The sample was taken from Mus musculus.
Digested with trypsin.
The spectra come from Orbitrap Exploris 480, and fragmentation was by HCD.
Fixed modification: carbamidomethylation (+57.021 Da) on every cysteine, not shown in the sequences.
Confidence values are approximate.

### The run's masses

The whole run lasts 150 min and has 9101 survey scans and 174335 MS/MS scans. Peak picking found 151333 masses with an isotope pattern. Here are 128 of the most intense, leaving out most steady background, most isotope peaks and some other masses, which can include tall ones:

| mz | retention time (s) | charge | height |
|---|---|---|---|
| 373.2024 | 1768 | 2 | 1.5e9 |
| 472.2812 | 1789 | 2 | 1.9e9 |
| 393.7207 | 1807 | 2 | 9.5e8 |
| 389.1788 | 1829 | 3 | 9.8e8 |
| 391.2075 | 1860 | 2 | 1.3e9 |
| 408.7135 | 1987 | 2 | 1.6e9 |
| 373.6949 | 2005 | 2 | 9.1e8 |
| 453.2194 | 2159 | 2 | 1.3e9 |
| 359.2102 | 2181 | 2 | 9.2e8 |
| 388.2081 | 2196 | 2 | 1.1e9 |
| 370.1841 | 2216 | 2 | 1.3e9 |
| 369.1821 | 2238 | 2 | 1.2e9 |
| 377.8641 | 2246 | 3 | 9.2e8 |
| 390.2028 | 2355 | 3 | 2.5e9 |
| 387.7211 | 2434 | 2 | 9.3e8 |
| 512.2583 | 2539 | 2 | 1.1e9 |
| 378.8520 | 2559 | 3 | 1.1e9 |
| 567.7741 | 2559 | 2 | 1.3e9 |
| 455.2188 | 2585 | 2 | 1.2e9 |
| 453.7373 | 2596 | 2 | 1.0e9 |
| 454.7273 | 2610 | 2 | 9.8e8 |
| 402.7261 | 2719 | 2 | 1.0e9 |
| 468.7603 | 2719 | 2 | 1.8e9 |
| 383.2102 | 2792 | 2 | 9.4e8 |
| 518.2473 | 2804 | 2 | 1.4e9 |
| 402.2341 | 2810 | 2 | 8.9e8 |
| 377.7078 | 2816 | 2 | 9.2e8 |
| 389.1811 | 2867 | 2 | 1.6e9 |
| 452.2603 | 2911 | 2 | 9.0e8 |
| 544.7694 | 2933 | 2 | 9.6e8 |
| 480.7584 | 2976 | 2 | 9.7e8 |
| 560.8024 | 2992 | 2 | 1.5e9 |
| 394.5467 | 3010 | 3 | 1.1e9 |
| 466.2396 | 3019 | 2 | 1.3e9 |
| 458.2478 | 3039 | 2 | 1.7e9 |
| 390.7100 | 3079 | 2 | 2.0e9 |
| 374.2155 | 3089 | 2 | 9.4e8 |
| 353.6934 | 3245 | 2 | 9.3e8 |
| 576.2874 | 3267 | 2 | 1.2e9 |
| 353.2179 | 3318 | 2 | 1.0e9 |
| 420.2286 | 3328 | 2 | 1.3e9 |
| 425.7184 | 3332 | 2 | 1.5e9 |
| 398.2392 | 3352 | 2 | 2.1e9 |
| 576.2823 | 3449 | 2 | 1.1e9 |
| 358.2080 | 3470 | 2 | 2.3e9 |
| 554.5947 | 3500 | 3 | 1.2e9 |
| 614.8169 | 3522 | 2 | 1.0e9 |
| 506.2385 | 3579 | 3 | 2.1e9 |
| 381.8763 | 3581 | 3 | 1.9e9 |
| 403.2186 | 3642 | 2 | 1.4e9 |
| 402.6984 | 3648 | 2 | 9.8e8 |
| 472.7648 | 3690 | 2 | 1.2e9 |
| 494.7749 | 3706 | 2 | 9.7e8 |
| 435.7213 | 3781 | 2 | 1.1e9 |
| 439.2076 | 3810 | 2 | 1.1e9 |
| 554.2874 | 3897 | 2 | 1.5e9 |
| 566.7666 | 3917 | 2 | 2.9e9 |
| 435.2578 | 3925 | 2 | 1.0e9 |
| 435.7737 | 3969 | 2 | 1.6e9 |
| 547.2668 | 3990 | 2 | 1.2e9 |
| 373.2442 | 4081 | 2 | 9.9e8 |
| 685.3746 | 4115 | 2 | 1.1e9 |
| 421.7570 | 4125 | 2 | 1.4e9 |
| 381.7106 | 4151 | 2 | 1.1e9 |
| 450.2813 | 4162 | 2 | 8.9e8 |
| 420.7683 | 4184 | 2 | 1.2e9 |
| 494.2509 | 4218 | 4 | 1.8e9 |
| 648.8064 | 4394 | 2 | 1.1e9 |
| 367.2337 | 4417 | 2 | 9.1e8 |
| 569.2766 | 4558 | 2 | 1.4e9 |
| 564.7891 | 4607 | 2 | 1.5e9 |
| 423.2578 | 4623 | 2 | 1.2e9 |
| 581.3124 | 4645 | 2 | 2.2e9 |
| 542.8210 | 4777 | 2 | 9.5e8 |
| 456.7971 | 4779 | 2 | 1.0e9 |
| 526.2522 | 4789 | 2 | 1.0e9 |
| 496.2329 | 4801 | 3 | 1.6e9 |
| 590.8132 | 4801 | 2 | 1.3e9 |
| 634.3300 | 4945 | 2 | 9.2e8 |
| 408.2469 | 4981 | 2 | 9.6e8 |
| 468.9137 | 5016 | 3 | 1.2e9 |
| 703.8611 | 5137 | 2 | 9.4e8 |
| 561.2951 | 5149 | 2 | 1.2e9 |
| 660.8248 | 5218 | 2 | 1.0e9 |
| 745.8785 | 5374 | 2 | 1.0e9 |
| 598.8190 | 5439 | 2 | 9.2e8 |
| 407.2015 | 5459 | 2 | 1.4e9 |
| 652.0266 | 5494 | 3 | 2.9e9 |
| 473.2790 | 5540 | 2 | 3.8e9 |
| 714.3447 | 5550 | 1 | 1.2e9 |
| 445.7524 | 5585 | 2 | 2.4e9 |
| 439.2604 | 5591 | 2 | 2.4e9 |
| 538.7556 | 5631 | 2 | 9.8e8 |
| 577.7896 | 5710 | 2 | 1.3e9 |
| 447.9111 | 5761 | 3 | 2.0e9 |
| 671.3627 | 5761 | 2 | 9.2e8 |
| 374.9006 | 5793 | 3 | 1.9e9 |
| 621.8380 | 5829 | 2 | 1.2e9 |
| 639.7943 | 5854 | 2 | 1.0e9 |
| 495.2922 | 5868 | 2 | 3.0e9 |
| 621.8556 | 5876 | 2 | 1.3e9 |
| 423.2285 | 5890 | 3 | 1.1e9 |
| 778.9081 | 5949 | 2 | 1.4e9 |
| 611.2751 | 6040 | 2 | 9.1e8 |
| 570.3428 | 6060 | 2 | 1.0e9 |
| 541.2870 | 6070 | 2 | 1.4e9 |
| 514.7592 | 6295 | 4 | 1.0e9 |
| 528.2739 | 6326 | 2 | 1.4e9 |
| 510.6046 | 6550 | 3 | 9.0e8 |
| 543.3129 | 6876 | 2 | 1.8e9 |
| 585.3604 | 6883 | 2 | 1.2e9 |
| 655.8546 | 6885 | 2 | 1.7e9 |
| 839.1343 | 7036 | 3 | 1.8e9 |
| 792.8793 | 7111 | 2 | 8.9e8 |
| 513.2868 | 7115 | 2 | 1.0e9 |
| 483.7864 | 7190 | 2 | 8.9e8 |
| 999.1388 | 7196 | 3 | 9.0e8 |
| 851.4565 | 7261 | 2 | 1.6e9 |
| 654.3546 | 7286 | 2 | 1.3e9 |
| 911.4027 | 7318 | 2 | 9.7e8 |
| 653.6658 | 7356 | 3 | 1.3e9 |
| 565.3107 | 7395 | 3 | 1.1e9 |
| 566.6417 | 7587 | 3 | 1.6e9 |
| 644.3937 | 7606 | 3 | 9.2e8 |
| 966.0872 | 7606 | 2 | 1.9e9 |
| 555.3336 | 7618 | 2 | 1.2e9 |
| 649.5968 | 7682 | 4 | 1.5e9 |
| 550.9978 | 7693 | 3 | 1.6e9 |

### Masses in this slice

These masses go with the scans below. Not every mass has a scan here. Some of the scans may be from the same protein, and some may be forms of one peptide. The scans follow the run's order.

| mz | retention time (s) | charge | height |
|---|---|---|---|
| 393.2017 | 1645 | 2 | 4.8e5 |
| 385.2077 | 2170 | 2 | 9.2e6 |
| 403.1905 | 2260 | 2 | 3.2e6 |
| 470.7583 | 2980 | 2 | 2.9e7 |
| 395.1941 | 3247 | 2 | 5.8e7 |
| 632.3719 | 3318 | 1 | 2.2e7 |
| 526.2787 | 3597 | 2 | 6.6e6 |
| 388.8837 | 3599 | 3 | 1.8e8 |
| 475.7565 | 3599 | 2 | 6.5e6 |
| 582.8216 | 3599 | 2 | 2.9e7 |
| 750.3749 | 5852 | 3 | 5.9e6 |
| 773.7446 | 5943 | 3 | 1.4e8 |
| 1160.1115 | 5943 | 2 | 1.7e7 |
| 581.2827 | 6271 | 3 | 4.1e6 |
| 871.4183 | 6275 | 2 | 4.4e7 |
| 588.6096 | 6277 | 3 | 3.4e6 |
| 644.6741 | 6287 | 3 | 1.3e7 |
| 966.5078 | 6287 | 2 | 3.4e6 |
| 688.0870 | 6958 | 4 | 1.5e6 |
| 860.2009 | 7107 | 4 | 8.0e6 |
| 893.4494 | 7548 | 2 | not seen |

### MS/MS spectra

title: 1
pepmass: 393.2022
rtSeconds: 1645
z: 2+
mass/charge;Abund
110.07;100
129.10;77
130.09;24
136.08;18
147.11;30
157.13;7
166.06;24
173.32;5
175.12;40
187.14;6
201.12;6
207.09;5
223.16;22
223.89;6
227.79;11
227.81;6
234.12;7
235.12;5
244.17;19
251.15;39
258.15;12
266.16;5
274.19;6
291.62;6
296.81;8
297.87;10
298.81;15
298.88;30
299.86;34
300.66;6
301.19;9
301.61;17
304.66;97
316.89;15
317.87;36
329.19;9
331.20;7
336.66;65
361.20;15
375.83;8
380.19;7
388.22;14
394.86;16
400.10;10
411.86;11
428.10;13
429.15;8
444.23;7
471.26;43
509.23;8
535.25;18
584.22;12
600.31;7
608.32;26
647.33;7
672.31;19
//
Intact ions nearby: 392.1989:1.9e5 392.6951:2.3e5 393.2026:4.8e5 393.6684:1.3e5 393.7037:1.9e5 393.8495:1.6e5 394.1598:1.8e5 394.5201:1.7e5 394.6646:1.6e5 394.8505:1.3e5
Putative IDs:
  IHM(+15.99)SGPK (confidence 99%)
Interpreted peaks: 110.07: Imm-H, 304.66: y6-CH4SO^2+, 129.10: y1-H2O, 336.66: y6^2+, 471.26: y5-CH4SO, 251.15: b2, 147.11: y1, 608.32: y6-CH4SO, 130.09: y1-NH3, 223.16: a2, 672.31: y6, 244.17: y2, 535.25: y5, 361.20: precursor-CH4SO^2+, 388.22: y4, 301.19: y3, 429.15: int. HM(+15.99)SG

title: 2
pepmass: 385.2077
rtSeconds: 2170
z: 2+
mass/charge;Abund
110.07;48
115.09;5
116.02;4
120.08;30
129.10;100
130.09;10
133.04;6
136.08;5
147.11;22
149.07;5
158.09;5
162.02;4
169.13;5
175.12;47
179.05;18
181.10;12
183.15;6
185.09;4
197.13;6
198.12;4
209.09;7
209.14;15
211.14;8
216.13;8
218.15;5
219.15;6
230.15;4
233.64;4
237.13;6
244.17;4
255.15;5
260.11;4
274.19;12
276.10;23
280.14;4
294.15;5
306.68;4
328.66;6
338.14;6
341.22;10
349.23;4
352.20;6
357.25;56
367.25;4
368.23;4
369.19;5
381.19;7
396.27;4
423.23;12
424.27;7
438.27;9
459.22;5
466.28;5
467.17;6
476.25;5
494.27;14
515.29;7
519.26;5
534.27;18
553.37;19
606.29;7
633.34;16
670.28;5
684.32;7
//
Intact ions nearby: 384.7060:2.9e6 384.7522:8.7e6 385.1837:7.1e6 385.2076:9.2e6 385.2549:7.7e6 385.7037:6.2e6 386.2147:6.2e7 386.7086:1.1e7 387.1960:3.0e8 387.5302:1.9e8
Relative to scan 1, the neutral mass is about 15.99 Da lighter. Recurring here: scan 1's y1 and y2. Moved by the same mass, divided by the ion's charge: scan 1's y5 to 519.26, y6^2+ to 328.66.
Putative IDs:
  IHMSGPK (confidence 70%)
  MQAPPPK as its M+1 isotope (confidence 10%)
Interpreted peaks, taking the likeliest candidate: 129.10: y1-H2O, 110.07: Imm-H, 147.11: y1, 130.09: y1-NH3, 328.66: y6^2+, 519.26: y5, 244.17: y2

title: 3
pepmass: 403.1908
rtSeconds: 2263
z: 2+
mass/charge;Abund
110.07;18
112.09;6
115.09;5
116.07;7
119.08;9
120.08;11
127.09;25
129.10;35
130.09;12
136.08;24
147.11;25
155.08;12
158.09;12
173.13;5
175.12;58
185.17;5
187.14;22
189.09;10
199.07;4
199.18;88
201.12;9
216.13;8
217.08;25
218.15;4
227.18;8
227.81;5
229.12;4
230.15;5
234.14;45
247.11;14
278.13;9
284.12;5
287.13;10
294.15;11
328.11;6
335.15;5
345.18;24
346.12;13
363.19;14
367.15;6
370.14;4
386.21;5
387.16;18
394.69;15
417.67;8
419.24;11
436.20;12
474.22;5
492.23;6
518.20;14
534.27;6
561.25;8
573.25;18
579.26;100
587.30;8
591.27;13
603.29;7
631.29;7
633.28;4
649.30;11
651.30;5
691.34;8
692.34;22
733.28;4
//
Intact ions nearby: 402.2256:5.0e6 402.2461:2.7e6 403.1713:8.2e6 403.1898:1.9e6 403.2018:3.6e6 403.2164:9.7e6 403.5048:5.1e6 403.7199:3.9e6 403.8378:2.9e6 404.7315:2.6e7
Putative IDs:
  GPEIDM(+15.99)K (confidence 90%)
Interpreted peaks: 129.10: y1-H2O, 127.09: a2, 147.11: y1, 345.18: y3-CH4SO, 130.09: y1-NH3, 155.08: b2, 294.15: y2, 587.30: y5-CH4SO, 230.15: y2-CH4SO, 651.30: y5, 284.12: b3

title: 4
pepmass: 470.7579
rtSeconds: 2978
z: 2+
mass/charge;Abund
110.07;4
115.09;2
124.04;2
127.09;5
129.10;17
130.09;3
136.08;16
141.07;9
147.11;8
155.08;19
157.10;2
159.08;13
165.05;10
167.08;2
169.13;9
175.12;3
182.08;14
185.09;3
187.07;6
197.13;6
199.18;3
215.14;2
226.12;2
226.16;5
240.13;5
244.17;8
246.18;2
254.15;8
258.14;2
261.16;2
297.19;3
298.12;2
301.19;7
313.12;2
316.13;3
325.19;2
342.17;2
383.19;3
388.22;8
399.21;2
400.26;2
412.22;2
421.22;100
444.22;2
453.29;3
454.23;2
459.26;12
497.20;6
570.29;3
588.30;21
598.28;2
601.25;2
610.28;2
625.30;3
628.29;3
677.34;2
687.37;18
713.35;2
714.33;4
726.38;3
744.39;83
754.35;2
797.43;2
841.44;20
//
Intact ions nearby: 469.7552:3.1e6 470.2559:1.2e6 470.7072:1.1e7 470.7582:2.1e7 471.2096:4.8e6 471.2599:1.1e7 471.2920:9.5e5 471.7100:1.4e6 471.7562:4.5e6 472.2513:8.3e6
Putative IDs:
  VPGVEASGPK (confidence 99%)
Interpreted peaks: 421.22: y9^2+, 744.39: y8, 588.30: y6, 841.44: y9, 155.08: int. PG, 687.37: y7, 129.10: y1-H2O, 159.08: int. AS, 459.26: y5, 141.07: int. AS-H2O, 169.13: a2, 244.17: y2, 254.15: b3, 388.22: y4, 147.11: y1, 301.19: y3, 197.13: b2, 226.16: a3, 127.09: int. PG-CO, 383.19: int. PGVE, 130.09: y1-NH3, 570.29: y6-H2O, 726.38: y8-H2O, 412.22: y9-H2O^2+, 157.10: int. GV, 454.23: int. PGVEA

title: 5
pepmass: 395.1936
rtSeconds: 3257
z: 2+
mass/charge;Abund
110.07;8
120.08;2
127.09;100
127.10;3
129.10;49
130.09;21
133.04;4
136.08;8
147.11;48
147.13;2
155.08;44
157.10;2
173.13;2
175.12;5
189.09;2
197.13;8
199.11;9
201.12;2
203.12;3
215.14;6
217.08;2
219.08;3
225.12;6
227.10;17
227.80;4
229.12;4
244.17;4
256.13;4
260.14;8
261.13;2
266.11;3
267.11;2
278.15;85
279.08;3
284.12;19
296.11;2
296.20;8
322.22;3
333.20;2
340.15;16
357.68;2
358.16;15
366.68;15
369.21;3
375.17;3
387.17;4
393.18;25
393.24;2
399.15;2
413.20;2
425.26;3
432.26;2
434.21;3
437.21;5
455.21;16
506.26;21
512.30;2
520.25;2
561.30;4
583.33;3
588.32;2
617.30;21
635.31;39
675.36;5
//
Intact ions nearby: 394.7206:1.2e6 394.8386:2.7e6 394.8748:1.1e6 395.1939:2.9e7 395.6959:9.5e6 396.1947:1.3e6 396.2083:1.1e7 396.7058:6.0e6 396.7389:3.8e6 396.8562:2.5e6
Against scan 3, this peptide measures about 15.99 Da lighter. Shared peaks include scan 3's b2, b3 and y1. Shifted by that mass: that scan's y2 to 278.15, y5 to 635.31.
Putative IDs:
  GPEIDMK (confidence 99%)
Interpreted peaks: 127.09: a2, 278.15: y2, 129.10: y1-H2O, 147.11: y1, 155.08: b2, 635.31: y5, 393.18: y3, 506.26: y4, 130.09: y1-NH3, 617.30: y5-H2O, 284.12: b3, 227.10: int. PE, 455.21: int. PEID, 340.15: int. EID-H2O, 366.68: y6^2+, 358.16: int. EID, 199.11: int. PE-CO, 260.14: y2-H2O, 229.12: int. ID, 256.13: a3, 375.17: y3-H2O, 266.11: b3-H2O, 261.13: y2-NH3, 357.68: y6-H2O^2+, 201.12: int. ID-CO

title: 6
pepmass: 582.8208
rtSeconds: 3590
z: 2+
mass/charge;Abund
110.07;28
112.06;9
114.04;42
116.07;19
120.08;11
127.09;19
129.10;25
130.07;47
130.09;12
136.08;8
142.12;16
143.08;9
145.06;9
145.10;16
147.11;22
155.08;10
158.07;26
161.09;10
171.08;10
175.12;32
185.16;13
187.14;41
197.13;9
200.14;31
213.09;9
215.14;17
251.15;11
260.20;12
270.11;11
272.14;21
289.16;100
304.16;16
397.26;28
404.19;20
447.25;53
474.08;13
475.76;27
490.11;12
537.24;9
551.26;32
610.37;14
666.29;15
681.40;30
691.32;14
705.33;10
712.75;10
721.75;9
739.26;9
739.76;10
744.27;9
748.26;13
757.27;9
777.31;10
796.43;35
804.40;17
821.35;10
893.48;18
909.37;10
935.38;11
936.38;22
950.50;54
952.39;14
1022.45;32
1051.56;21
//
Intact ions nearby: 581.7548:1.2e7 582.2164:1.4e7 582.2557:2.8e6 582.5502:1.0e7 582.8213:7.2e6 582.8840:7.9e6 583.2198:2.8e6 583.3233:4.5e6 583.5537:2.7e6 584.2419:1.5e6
Putative IDs:
  ITGPDANVHLK (confidence 99%)
Interpreted peaks: 950.50: y9, 447.25: y8^2+, 187.14: a2, 796.43: y7, 681.40: y6, 110.07: Imm-H, 397.26: y3, 475.76: y9^2+, 129.10: y1-H2O, 147.11: y1, 1051.56: y10, 893.48: y8, 215.14: b2, 610.37: y5, 260.20: y2, 130.09: y1-NH3, 270.11: int. GPD, 197.13: b2-H2O

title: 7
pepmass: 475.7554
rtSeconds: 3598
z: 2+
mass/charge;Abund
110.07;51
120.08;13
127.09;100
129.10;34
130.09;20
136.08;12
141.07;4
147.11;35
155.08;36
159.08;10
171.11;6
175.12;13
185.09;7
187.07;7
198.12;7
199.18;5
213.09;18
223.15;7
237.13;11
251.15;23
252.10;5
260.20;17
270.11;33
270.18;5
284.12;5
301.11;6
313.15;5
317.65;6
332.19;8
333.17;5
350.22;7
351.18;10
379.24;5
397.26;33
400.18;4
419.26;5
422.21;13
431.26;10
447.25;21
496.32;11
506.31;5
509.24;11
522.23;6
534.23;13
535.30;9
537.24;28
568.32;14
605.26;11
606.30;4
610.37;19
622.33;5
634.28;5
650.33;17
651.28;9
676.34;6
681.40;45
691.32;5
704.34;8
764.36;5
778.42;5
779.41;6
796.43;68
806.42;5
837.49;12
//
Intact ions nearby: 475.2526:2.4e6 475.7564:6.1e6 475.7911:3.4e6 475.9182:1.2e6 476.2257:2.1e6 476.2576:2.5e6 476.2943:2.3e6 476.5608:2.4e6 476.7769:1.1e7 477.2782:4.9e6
Against scan 6, this peptide measures about 214.13 Da lighter. The two peak together, so the shorter may have broken off the longer in the ion source. Shared peaks include scan 6's y1, y2, y3, y5, y6, y7 and y8^2+.
Putative IDs:
  GPDANVHLK (confidence 99%)
Interpreted peaks: 127.09: a2, 796.43: y7, 110.07: Imm-H, 681.40: y6, 155.08: b2, 147.11: y1, 129.10: y1-H2O, 270.11: b3, 397.26: y3, 251.15: int. HL, 447.25: y8^2+, 130.09: y1-NH3, 610.37: y5, 213.09: int. PD, 260.20: y2, 422.21: int. ANVH, 496.32: y4, 237.13: int. VH, 159.08: int. DA-CO, 351.18: int. NVH, 223.15: int. HL-CO, 350.22: int. VHL, 185.09: int. PD-CO, 187.07: int. DA, 301.11: int. DAN, 779.41: y7-NH3, 778.42: y7-H2O, 252.10: b3-H2O, 284.12: int. PDA, 379.24: y3-H2O, 400.18: int. DANV

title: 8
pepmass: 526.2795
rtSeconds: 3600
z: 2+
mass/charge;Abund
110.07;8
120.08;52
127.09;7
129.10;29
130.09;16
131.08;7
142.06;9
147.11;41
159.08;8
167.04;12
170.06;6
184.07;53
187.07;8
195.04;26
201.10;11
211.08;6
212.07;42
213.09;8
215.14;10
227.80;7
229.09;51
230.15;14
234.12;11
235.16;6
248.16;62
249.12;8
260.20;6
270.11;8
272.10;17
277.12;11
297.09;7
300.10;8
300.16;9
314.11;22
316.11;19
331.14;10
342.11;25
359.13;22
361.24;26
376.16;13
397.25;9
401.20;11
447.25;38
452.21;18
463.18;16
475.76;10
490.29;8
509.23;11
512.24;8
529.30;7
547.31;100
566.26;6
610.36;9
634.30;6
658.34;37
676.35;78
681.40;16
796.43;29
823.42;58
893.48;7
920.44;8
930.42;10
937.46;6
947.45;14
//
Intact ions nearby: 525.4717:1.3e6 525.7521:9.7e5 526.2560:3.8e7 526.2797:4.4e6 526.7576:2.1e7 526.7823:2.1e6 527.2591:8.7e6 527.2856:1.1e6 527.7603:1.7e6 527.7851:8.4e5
Compared with scan 7, this peptide measures about 101.05 Da heavier. The peaks in common include scan 7's y1, y2, y3, y5, y6, y7 and y8^2+.
Putative IDs:
  TGPDANVHLK (confidence 99%)
Interpreted peaks: 147.11: y1, 447.25: y8^2+, 129.10: y1-H2O, 796.43: y7, 130.09: y1-NH3, 681.40: y6, 475.76: y9^2+, 610.36: y5, 397.25: y3, 159.08: b2, 110.07: Imm-H, 893.48: y8, 131.08: a2, 260.20: y2

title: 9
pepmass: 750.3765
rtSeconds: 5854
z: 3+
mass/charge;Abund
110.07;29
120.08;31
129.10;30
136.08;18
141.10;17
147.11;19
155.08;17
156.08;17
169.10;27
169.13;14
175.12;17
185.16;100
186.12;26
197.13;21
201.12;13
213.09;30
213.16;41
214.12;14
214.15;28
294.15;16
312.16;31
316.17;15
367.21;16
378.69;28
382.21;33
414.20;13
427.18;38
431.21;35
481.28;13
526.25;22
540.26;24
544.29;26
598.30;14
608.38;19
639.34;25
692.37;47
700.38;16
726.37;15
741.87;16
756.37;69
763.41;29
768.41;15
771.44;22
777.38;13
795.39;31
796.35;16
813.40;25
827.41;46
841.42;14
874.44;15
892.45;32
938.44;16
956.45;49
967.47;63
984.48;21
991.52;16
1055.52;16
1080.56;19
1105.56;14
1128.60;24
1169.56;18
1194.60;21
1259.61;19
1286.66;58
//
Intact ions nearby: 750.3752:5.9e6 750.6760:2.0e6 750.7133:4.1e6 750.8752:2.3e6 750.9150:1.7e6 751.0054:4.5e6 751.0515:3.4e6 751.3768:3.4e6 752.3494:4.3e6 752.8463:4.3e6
Putative IDs:
  VPDVDISSPGINVEAPDIHM(+15.99)K (confidence 95%)
  PVDVDISSPGINVEAPDIHM(+15.99)K (confidence 5%)
Interpreted peaks, taking the likeliest candidate: 756.37: y6, 967.47: b10, 956.45: y8, 692.37: y6-CH4SO, 827.41: y7, 427.18: int. PDVD, 431.21: y3, 382.21: int. PGIN, 892.45: y8-CH4SO, 795.39: b8-H2O, 312.16: b3, 213.09: int. PD, 129.10: y1-H2O, 763.41: y7-CH4SO, 110.07: Imm-H, 378.69: y6^2+, 169.10: int. AP, 544.29: y4, 186.12: int. NV-CO, 639.34: b6, 813.40: b8, 540.26: int. PDVDI, 526.25: b5, 1194.60: b12, 197.13: b2, 1080.56: b11, 147.11: y1, 1169.56: y10, 155.08: int. PG, 141.10: int. AP-CO, 1055.52: y9, 367.21: y3-CH4SO, 294.15: y2, 938.44: y8-H2O, 991.52: y9-CH4SO, 726.37: b7, 169.13: a2, 1105.56: y10-CH4SO, 214.12: int. NV, 481.28: int. PGINV, 201.12: int. IS

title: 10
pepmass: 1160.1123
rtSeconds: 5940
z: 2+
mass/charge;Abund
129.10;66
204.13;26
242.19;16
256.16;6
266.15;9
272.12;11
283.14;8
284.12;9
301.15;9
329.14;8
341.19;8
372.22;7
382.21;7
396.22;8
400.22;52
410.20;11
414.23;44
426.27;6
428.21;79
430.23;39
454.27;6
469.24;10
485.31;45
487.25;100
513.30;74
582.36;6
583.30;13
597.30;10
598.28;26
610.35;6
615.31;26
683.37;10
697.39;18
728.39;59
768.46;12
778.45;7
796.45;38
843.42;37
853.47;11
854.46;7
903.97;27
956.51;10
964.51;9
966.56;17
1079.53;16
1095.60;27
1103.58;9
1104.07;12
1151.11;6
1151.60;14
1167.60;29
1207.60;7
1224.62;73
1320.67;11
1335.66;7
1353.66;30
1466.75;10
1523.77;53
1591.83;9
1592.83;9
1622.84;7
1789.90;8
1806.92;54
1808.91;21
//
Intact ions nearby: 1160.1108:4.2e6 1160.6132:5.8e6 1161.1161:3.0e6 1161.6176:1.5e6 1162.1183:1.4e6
Putative IDs:
  IKGDVPSVGLEGPNIDLQGPEGK (confidence 99%)
Interpreted peaks: 487.25: y5, 513.30: b5, 1224.62: y12, 129.10: y1-H2O, 728.39: y7, 1806.92: y18, 1523.77: y15, 400.22: int. KGDV, 485.31: a5, 414.23: b4, 430.23: y4, 796.45: b8, 843.42: y8, 1353.66: y13, 1167.60: y11, 903.97: y18^2+, 1095.60: b11, 598.28: y6-NH3, 204.13: y2, 615.31: y6, 697.39: b7, 966.56: b10, 242.19: b2, 1151.60: precursor-NH3^2+, 583.30: int. PSVGLE, 768.46: a8, 272.12: int. GDV, 853.47: b9, 956.51: y9, 597.30: y6-H2O, 1466.75: y14, 469.24: y5-H2O, 1592.83: b16 isotope, 1591.83: b16, 301.15: int. KGD, 284.12: int. EGP, 283.14: int. QGP, 396.22: b4-H2O, 1789.90: y18-NH3, 778.45: b8-H2O, 1335.66: y13-H2O, 1622.84: y16, 1207.60: y12-NH3, 382.21: int. GPNI, 454.27: int. PSVGL, 610.35: b6, 1151.11: precursor-H2O^2+, 582.36: a6

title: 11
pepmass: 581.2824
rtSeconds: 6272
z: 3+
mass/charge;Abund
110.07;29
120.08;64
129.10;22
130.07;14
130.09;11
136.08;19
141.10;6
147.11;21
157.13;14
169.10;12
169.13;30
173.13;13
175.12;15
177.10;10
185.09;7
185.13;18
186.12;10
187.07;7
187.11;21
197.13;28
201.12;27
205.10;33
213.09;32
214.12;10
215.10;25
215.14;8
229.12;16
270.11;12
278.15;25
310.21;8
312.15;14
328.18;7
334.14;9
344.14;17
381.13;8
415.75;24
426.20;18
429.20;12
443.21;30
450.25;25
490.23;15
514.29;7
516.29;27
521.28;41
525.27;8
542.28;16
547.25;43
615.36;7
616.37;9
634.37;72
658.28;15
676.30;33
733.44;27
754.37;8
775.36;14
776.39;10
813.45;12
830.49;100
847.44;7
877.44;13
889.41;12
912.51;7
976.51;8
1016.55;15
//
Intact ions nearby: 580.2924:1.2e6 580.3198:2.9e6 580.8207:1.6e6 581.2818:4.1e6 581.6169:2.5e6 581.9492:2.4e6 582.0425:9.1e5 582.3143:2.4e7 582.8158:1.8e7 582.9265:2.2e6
Putative IDs:
  VDIDVPDVNVEGPDMK (confidence 99%)
Interpreted peaks: 547.25: y5, 676.30: y6, 443.21: b4, 278.15: y2, 215.10: b2, 129.10: y1-H2O, 187.11: a2, 147.11: y1, 426.20: int. PDVN, 344.14: int. DID, 542.28: b5, 658.28: y6-H2O, 490.23: y4, 775.36: y7, 312.15: int. DVP, 270.11: int. GPD, 889.41: y8, 130.09: y1-NH3, 525.27: int. PDVNV, 328.18: b3

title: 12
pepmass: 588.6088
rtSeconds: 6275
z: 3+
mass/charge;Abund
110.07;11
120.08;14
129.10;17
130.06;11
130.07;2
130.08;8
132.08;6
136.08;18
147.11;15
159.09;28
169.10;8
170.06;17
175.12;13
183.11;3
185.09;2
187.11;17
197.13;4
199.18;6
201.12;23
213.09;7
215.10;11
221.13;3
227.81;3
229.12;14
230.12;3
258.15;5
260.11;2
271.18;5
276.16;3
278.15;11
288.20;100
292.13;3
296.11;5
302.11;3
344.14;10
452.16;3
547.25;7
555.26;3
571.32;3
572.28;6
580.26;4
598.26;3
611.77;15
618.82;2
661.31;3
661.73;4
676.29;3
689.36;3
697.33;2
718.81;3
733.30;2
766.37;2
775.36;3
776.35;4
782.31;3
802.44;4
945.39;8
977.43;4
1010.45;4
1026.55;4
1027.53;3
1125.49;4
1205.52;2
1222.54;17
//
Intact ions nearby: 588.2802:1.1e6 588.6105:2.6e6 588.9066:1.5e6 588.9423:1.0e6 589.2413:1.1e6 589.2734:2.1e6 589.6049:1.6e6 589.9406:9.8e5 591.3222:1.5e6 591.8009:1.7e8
Relative to scan 11, this peptide measures about 21.98 Da heavier. Recurring here: that scan's b2, y1, y2, y5, y6 and y7.
Putative IDs:
  VDIDVPDVNVEGPDMK, carrying a sodium ion in place of a proton (+21.982 Da) at an undetermined site (confidence 90%)
Interpreted peaks: 187.11: a2, 129.10: y1-H2O, 1222.54: y11, 611.77: y11^2+, 147.11: y1, 278.15: y2, 215.10: b2, 344.14: int. DID, 130.08: y1-NH3, 547.25: y5, 776.35: b7, 1125.49: y10, 676.29: y6, 775.36: y7, 661.31: y12^2+, 1205.52: y11-NH3

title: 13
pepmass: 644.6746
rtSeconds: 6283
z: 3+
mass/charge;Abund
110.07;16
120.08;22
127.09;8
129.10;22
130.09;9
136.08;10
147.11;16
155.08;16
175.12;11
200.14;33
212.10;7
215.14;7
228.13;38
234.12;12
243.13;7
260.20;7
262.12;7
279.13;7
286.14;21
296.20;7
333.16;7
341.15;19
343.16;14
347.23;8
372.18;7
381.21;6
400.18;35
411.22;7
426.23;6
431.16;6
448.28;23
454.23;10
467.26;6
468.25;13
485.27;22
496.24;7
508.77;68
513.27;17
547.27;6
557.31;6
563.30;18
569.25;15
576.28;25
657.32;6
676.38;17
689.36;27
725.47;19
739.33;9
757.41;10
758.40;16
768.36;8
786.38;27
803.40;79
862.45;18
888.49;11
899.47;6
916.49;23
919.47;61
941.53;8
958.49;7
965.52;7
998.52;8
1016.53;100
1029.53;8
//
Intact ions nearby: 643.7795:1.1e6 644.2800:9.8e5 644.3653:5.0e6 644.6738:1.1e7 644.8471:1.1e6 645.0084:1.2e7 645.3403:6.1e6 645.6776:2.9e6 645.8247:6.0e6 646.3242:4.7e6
Putative IDs:
  KQGFDLNIPGGEIDTSLK (confidence 99%)
Interpreted peaks: 1016.53: y10, 803.40: b7, 508.77: y10^2+, 919.47: y9, 228.13: int. LN, 200.14: int. LN-CO, 786.38: b7-NH3, 689.36: b6, 576.28: b5, 448.28: y4, 916.49: b8, 129.10: y1-H2O, 120.08: b2-H2O^2+, 341.15: int. PGGE, 862.45: y8, 563.30: y5, 676.38: y6, 147.11: y1, 155.08: int. PG, 569.25: int. PGGEID, 343.16: int. DLN, 888.49: a8, 454.23: int. PGGEI, 130.09: y1-NH3, 998.52: y10-H2O, 127.09: int. PG-CO, 347.23: y3, 333.16: int. QGF, 212.10: int. PGG, 243.13: int. EI, 260.20: y2, 215.14: int. EI-CO

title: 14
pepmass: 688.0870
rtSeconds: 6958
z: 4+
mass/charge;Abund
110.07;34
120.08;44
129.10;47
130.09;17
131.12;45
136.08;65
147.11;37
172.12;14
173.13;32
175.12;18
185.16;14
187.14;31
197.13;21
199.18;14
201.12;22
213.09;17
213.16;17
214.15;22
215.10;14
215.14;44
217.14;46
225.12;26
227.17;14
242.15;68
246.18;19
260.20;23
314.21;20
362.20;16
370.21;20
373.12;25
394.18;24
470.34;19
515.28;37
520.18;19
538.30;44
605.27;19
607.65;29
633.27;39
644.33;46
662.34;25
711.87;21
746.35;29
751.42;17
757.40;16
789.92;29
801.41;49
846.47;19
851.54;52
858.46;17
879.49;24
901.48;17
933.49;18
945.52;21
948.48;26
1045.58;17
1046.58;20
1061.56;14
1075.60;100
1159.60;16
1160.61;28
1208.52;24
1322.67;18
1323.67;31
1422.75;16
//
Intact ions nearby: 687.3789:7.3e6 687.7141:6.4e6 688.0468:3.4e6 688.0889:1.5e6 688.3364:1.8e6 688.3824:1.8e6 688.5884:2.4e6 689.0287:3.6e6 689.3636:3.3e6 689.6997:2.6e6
Putative IDs:
  VDLETPSLDVHMESPDINIEGPDVK (confidence 90%)
Interpreted peaks: 129.10: y1-H2O, 644.33: y6, 515.28: y5, 147.11: y1, 110.07: Imm-H, 370.21: y7-H2O^2+, 246.18: y2, 130.09: y1-NH3, 757.40: y7, 215.10: b2
Likely co-fragmented peptide: TLVLFPNIDAGSK, 2+, precursor 687.88. Ions: 215.14: b2, 314.21: b3, 362.20: y4, 801.41: y8, 948.48: y9, 1061.56: y10

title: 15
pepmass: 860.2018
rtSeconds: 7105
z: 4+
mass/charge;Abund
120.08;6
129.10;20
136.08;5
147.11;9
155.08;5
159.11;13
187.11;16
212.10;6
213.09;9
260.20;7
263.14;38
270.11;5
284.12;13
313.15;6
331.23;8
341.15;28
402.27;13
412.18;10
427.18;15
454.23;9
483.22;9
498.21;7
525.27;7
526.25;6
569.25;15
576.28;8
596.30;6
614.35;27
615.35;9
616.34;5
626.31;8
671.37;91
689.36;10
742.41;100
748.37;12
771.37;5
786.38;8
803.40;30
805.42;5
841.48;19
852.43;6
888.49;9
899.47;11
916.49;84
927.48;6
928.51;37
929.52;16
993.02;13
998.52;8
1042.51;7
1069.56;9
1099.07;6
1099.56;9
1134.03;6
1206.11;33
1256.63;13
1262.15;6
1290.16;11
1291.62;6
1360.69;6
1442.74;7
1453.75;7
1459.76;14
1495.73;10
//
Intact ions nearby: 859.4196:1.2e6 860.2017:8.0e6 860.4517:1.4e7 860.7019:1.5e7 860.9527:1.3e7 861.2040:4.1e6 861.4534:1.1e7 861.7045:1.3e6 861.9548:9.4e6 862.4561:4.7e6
Against scan 13, this peptide measures about 1505.78 Da heavier. Recurring here: that scan's b5, b6, b7, b8, y1 and y2.
Putative IDs:
  KQGFDLNIPGGEIDTSLKAPDVDVSVAGPDAALK (confidence 99%)
Interpreted peaks: 742.41: y8, 671.37: y7, 916.49: b8, 928.51: y10, 1206.11: b23^2+, 803.40: b7, 341.15: int. PGGE, 614.35: y6, 129.10: y1-H2O, 841.48: y9, 187.11: int. VS, 427.18: int. PDVD, 569.25: int. PGGEID, 993.02: b19^2+, 402.27: y4, 284.12: int. APD, 1256.63: b12, 159.11: int. VS-CO, 899.47: b26^3+, 1290.16: b25-H2O^2+, 689.36: b6, 888.49: a8, 147.11: y1, 454.23: int. PGGEI, 213.09: int. PD, 576.28: b5, 331.23: y3, 786.38: b7-NH3, 1453.75: y15, 260.20: y2, 212.10: int. PGG, 526.25: int. PDVDV, 1099.07: b21^2+, 120.08: b2-H2O^2+, 155.08: int. PG, 270.11: int. GPD

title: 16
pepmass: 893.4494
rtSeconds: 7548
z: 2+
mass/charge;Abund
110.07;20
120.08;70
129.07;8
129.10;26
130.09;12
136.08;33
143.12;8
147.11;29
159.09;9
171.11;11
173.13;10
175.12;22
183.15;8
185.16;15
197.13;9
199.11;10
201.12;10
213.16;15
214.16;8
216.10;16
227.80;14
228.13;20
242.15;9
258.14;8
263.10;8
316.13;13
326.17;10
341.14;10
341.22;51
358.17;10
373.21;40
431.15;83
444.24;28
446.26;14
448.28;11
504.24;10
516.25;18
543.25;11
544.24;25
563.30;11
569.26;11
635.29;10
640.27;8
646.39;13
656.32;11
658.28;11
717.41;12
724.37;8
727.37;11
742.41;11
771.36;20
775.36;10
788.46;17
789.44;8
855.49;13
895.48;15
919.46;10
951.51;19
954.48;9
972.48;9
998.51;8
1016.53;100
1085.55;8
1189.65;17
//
Putative IDs: no confident match

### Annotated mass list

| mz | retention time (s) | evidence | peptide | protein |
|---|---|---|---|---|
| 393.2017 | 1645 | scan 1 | IHM(+15.99)SGPK | Ahnak |
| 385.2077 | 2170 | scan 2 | IHMSGPK (uncertain) | Ahnak, if the peptide is right |
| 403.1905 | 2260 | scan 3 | GPEIDM(+15.99)K | Ahnak |
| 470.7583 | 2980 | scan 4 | VPGVEASGPK | Ahnak |
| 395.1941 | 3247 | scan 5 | GPEIDMK | Ahnak |
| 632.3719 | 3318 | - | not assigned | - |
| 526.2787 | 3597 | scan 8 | TGPDANVHLK | Ahnak |
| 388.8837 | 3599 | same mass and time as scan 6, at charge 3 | ITGPDANVHLK | Ahnak |
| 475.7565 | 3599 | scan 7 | GPDANVHLK | Ahnak |
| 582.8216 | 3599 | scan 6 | ITGPDANVHLK | Ahnak |
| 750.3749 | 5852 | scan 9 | VPDVDISSPGINVEAPDIHM(+15.99)K | Ahnak |
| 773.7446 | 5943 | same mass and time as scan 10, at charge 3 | IKGDVPSVGLEGPNIDLQGPEGK | Ahnak |
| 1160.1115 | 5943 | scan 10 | IKGDVPSVGLEGPNIDLQGPEGK | Ahnak |
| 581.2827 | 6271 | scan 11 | VDIDVPDVNVEGPDMK | Ahnak |
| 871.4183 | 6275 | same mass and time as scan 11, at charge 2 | VDIDVPDVNVEGPDMK | Ahnak |
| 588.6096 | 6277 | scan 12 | VDIDVPDVNVEGPDMK plus a sodium ion in place of a proton (+21.982 Da), site not determined | Ahnak |
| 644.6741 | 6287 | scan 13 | KQGFDLNIPGGEIDTSLK | Ahnak |
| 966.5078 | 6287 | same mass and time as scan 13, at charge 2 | KQGFDLNIPGGEIDTSLK | Ahnak |
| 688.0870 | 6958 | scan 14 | VDLETPSLDVHMESPDINIEGPDVK | Ahnak |
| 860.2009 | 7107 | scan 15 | KQGFDLNIPGGEIDTSLKAPDVDVSVAGPDAALK | Ahnak |
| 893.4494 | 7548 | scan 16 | not assigned | - |

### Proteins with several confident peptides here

- Scans 1, 3, 4, 5, 6, 7, 8, 9, 10, 11, 12, 13, 14 and 15: 12 peptides of AHNAK nucleoprotein (Ahnak, E9Q616). These scans cover residues 4594-4609, 4658-4664, 4694-4704, 4727-4751, 4808-4814, 4819-4852, 4899-4919, 4925-4934 and 4988-5010 of its 5656 residues. Scan 2 may belong here too.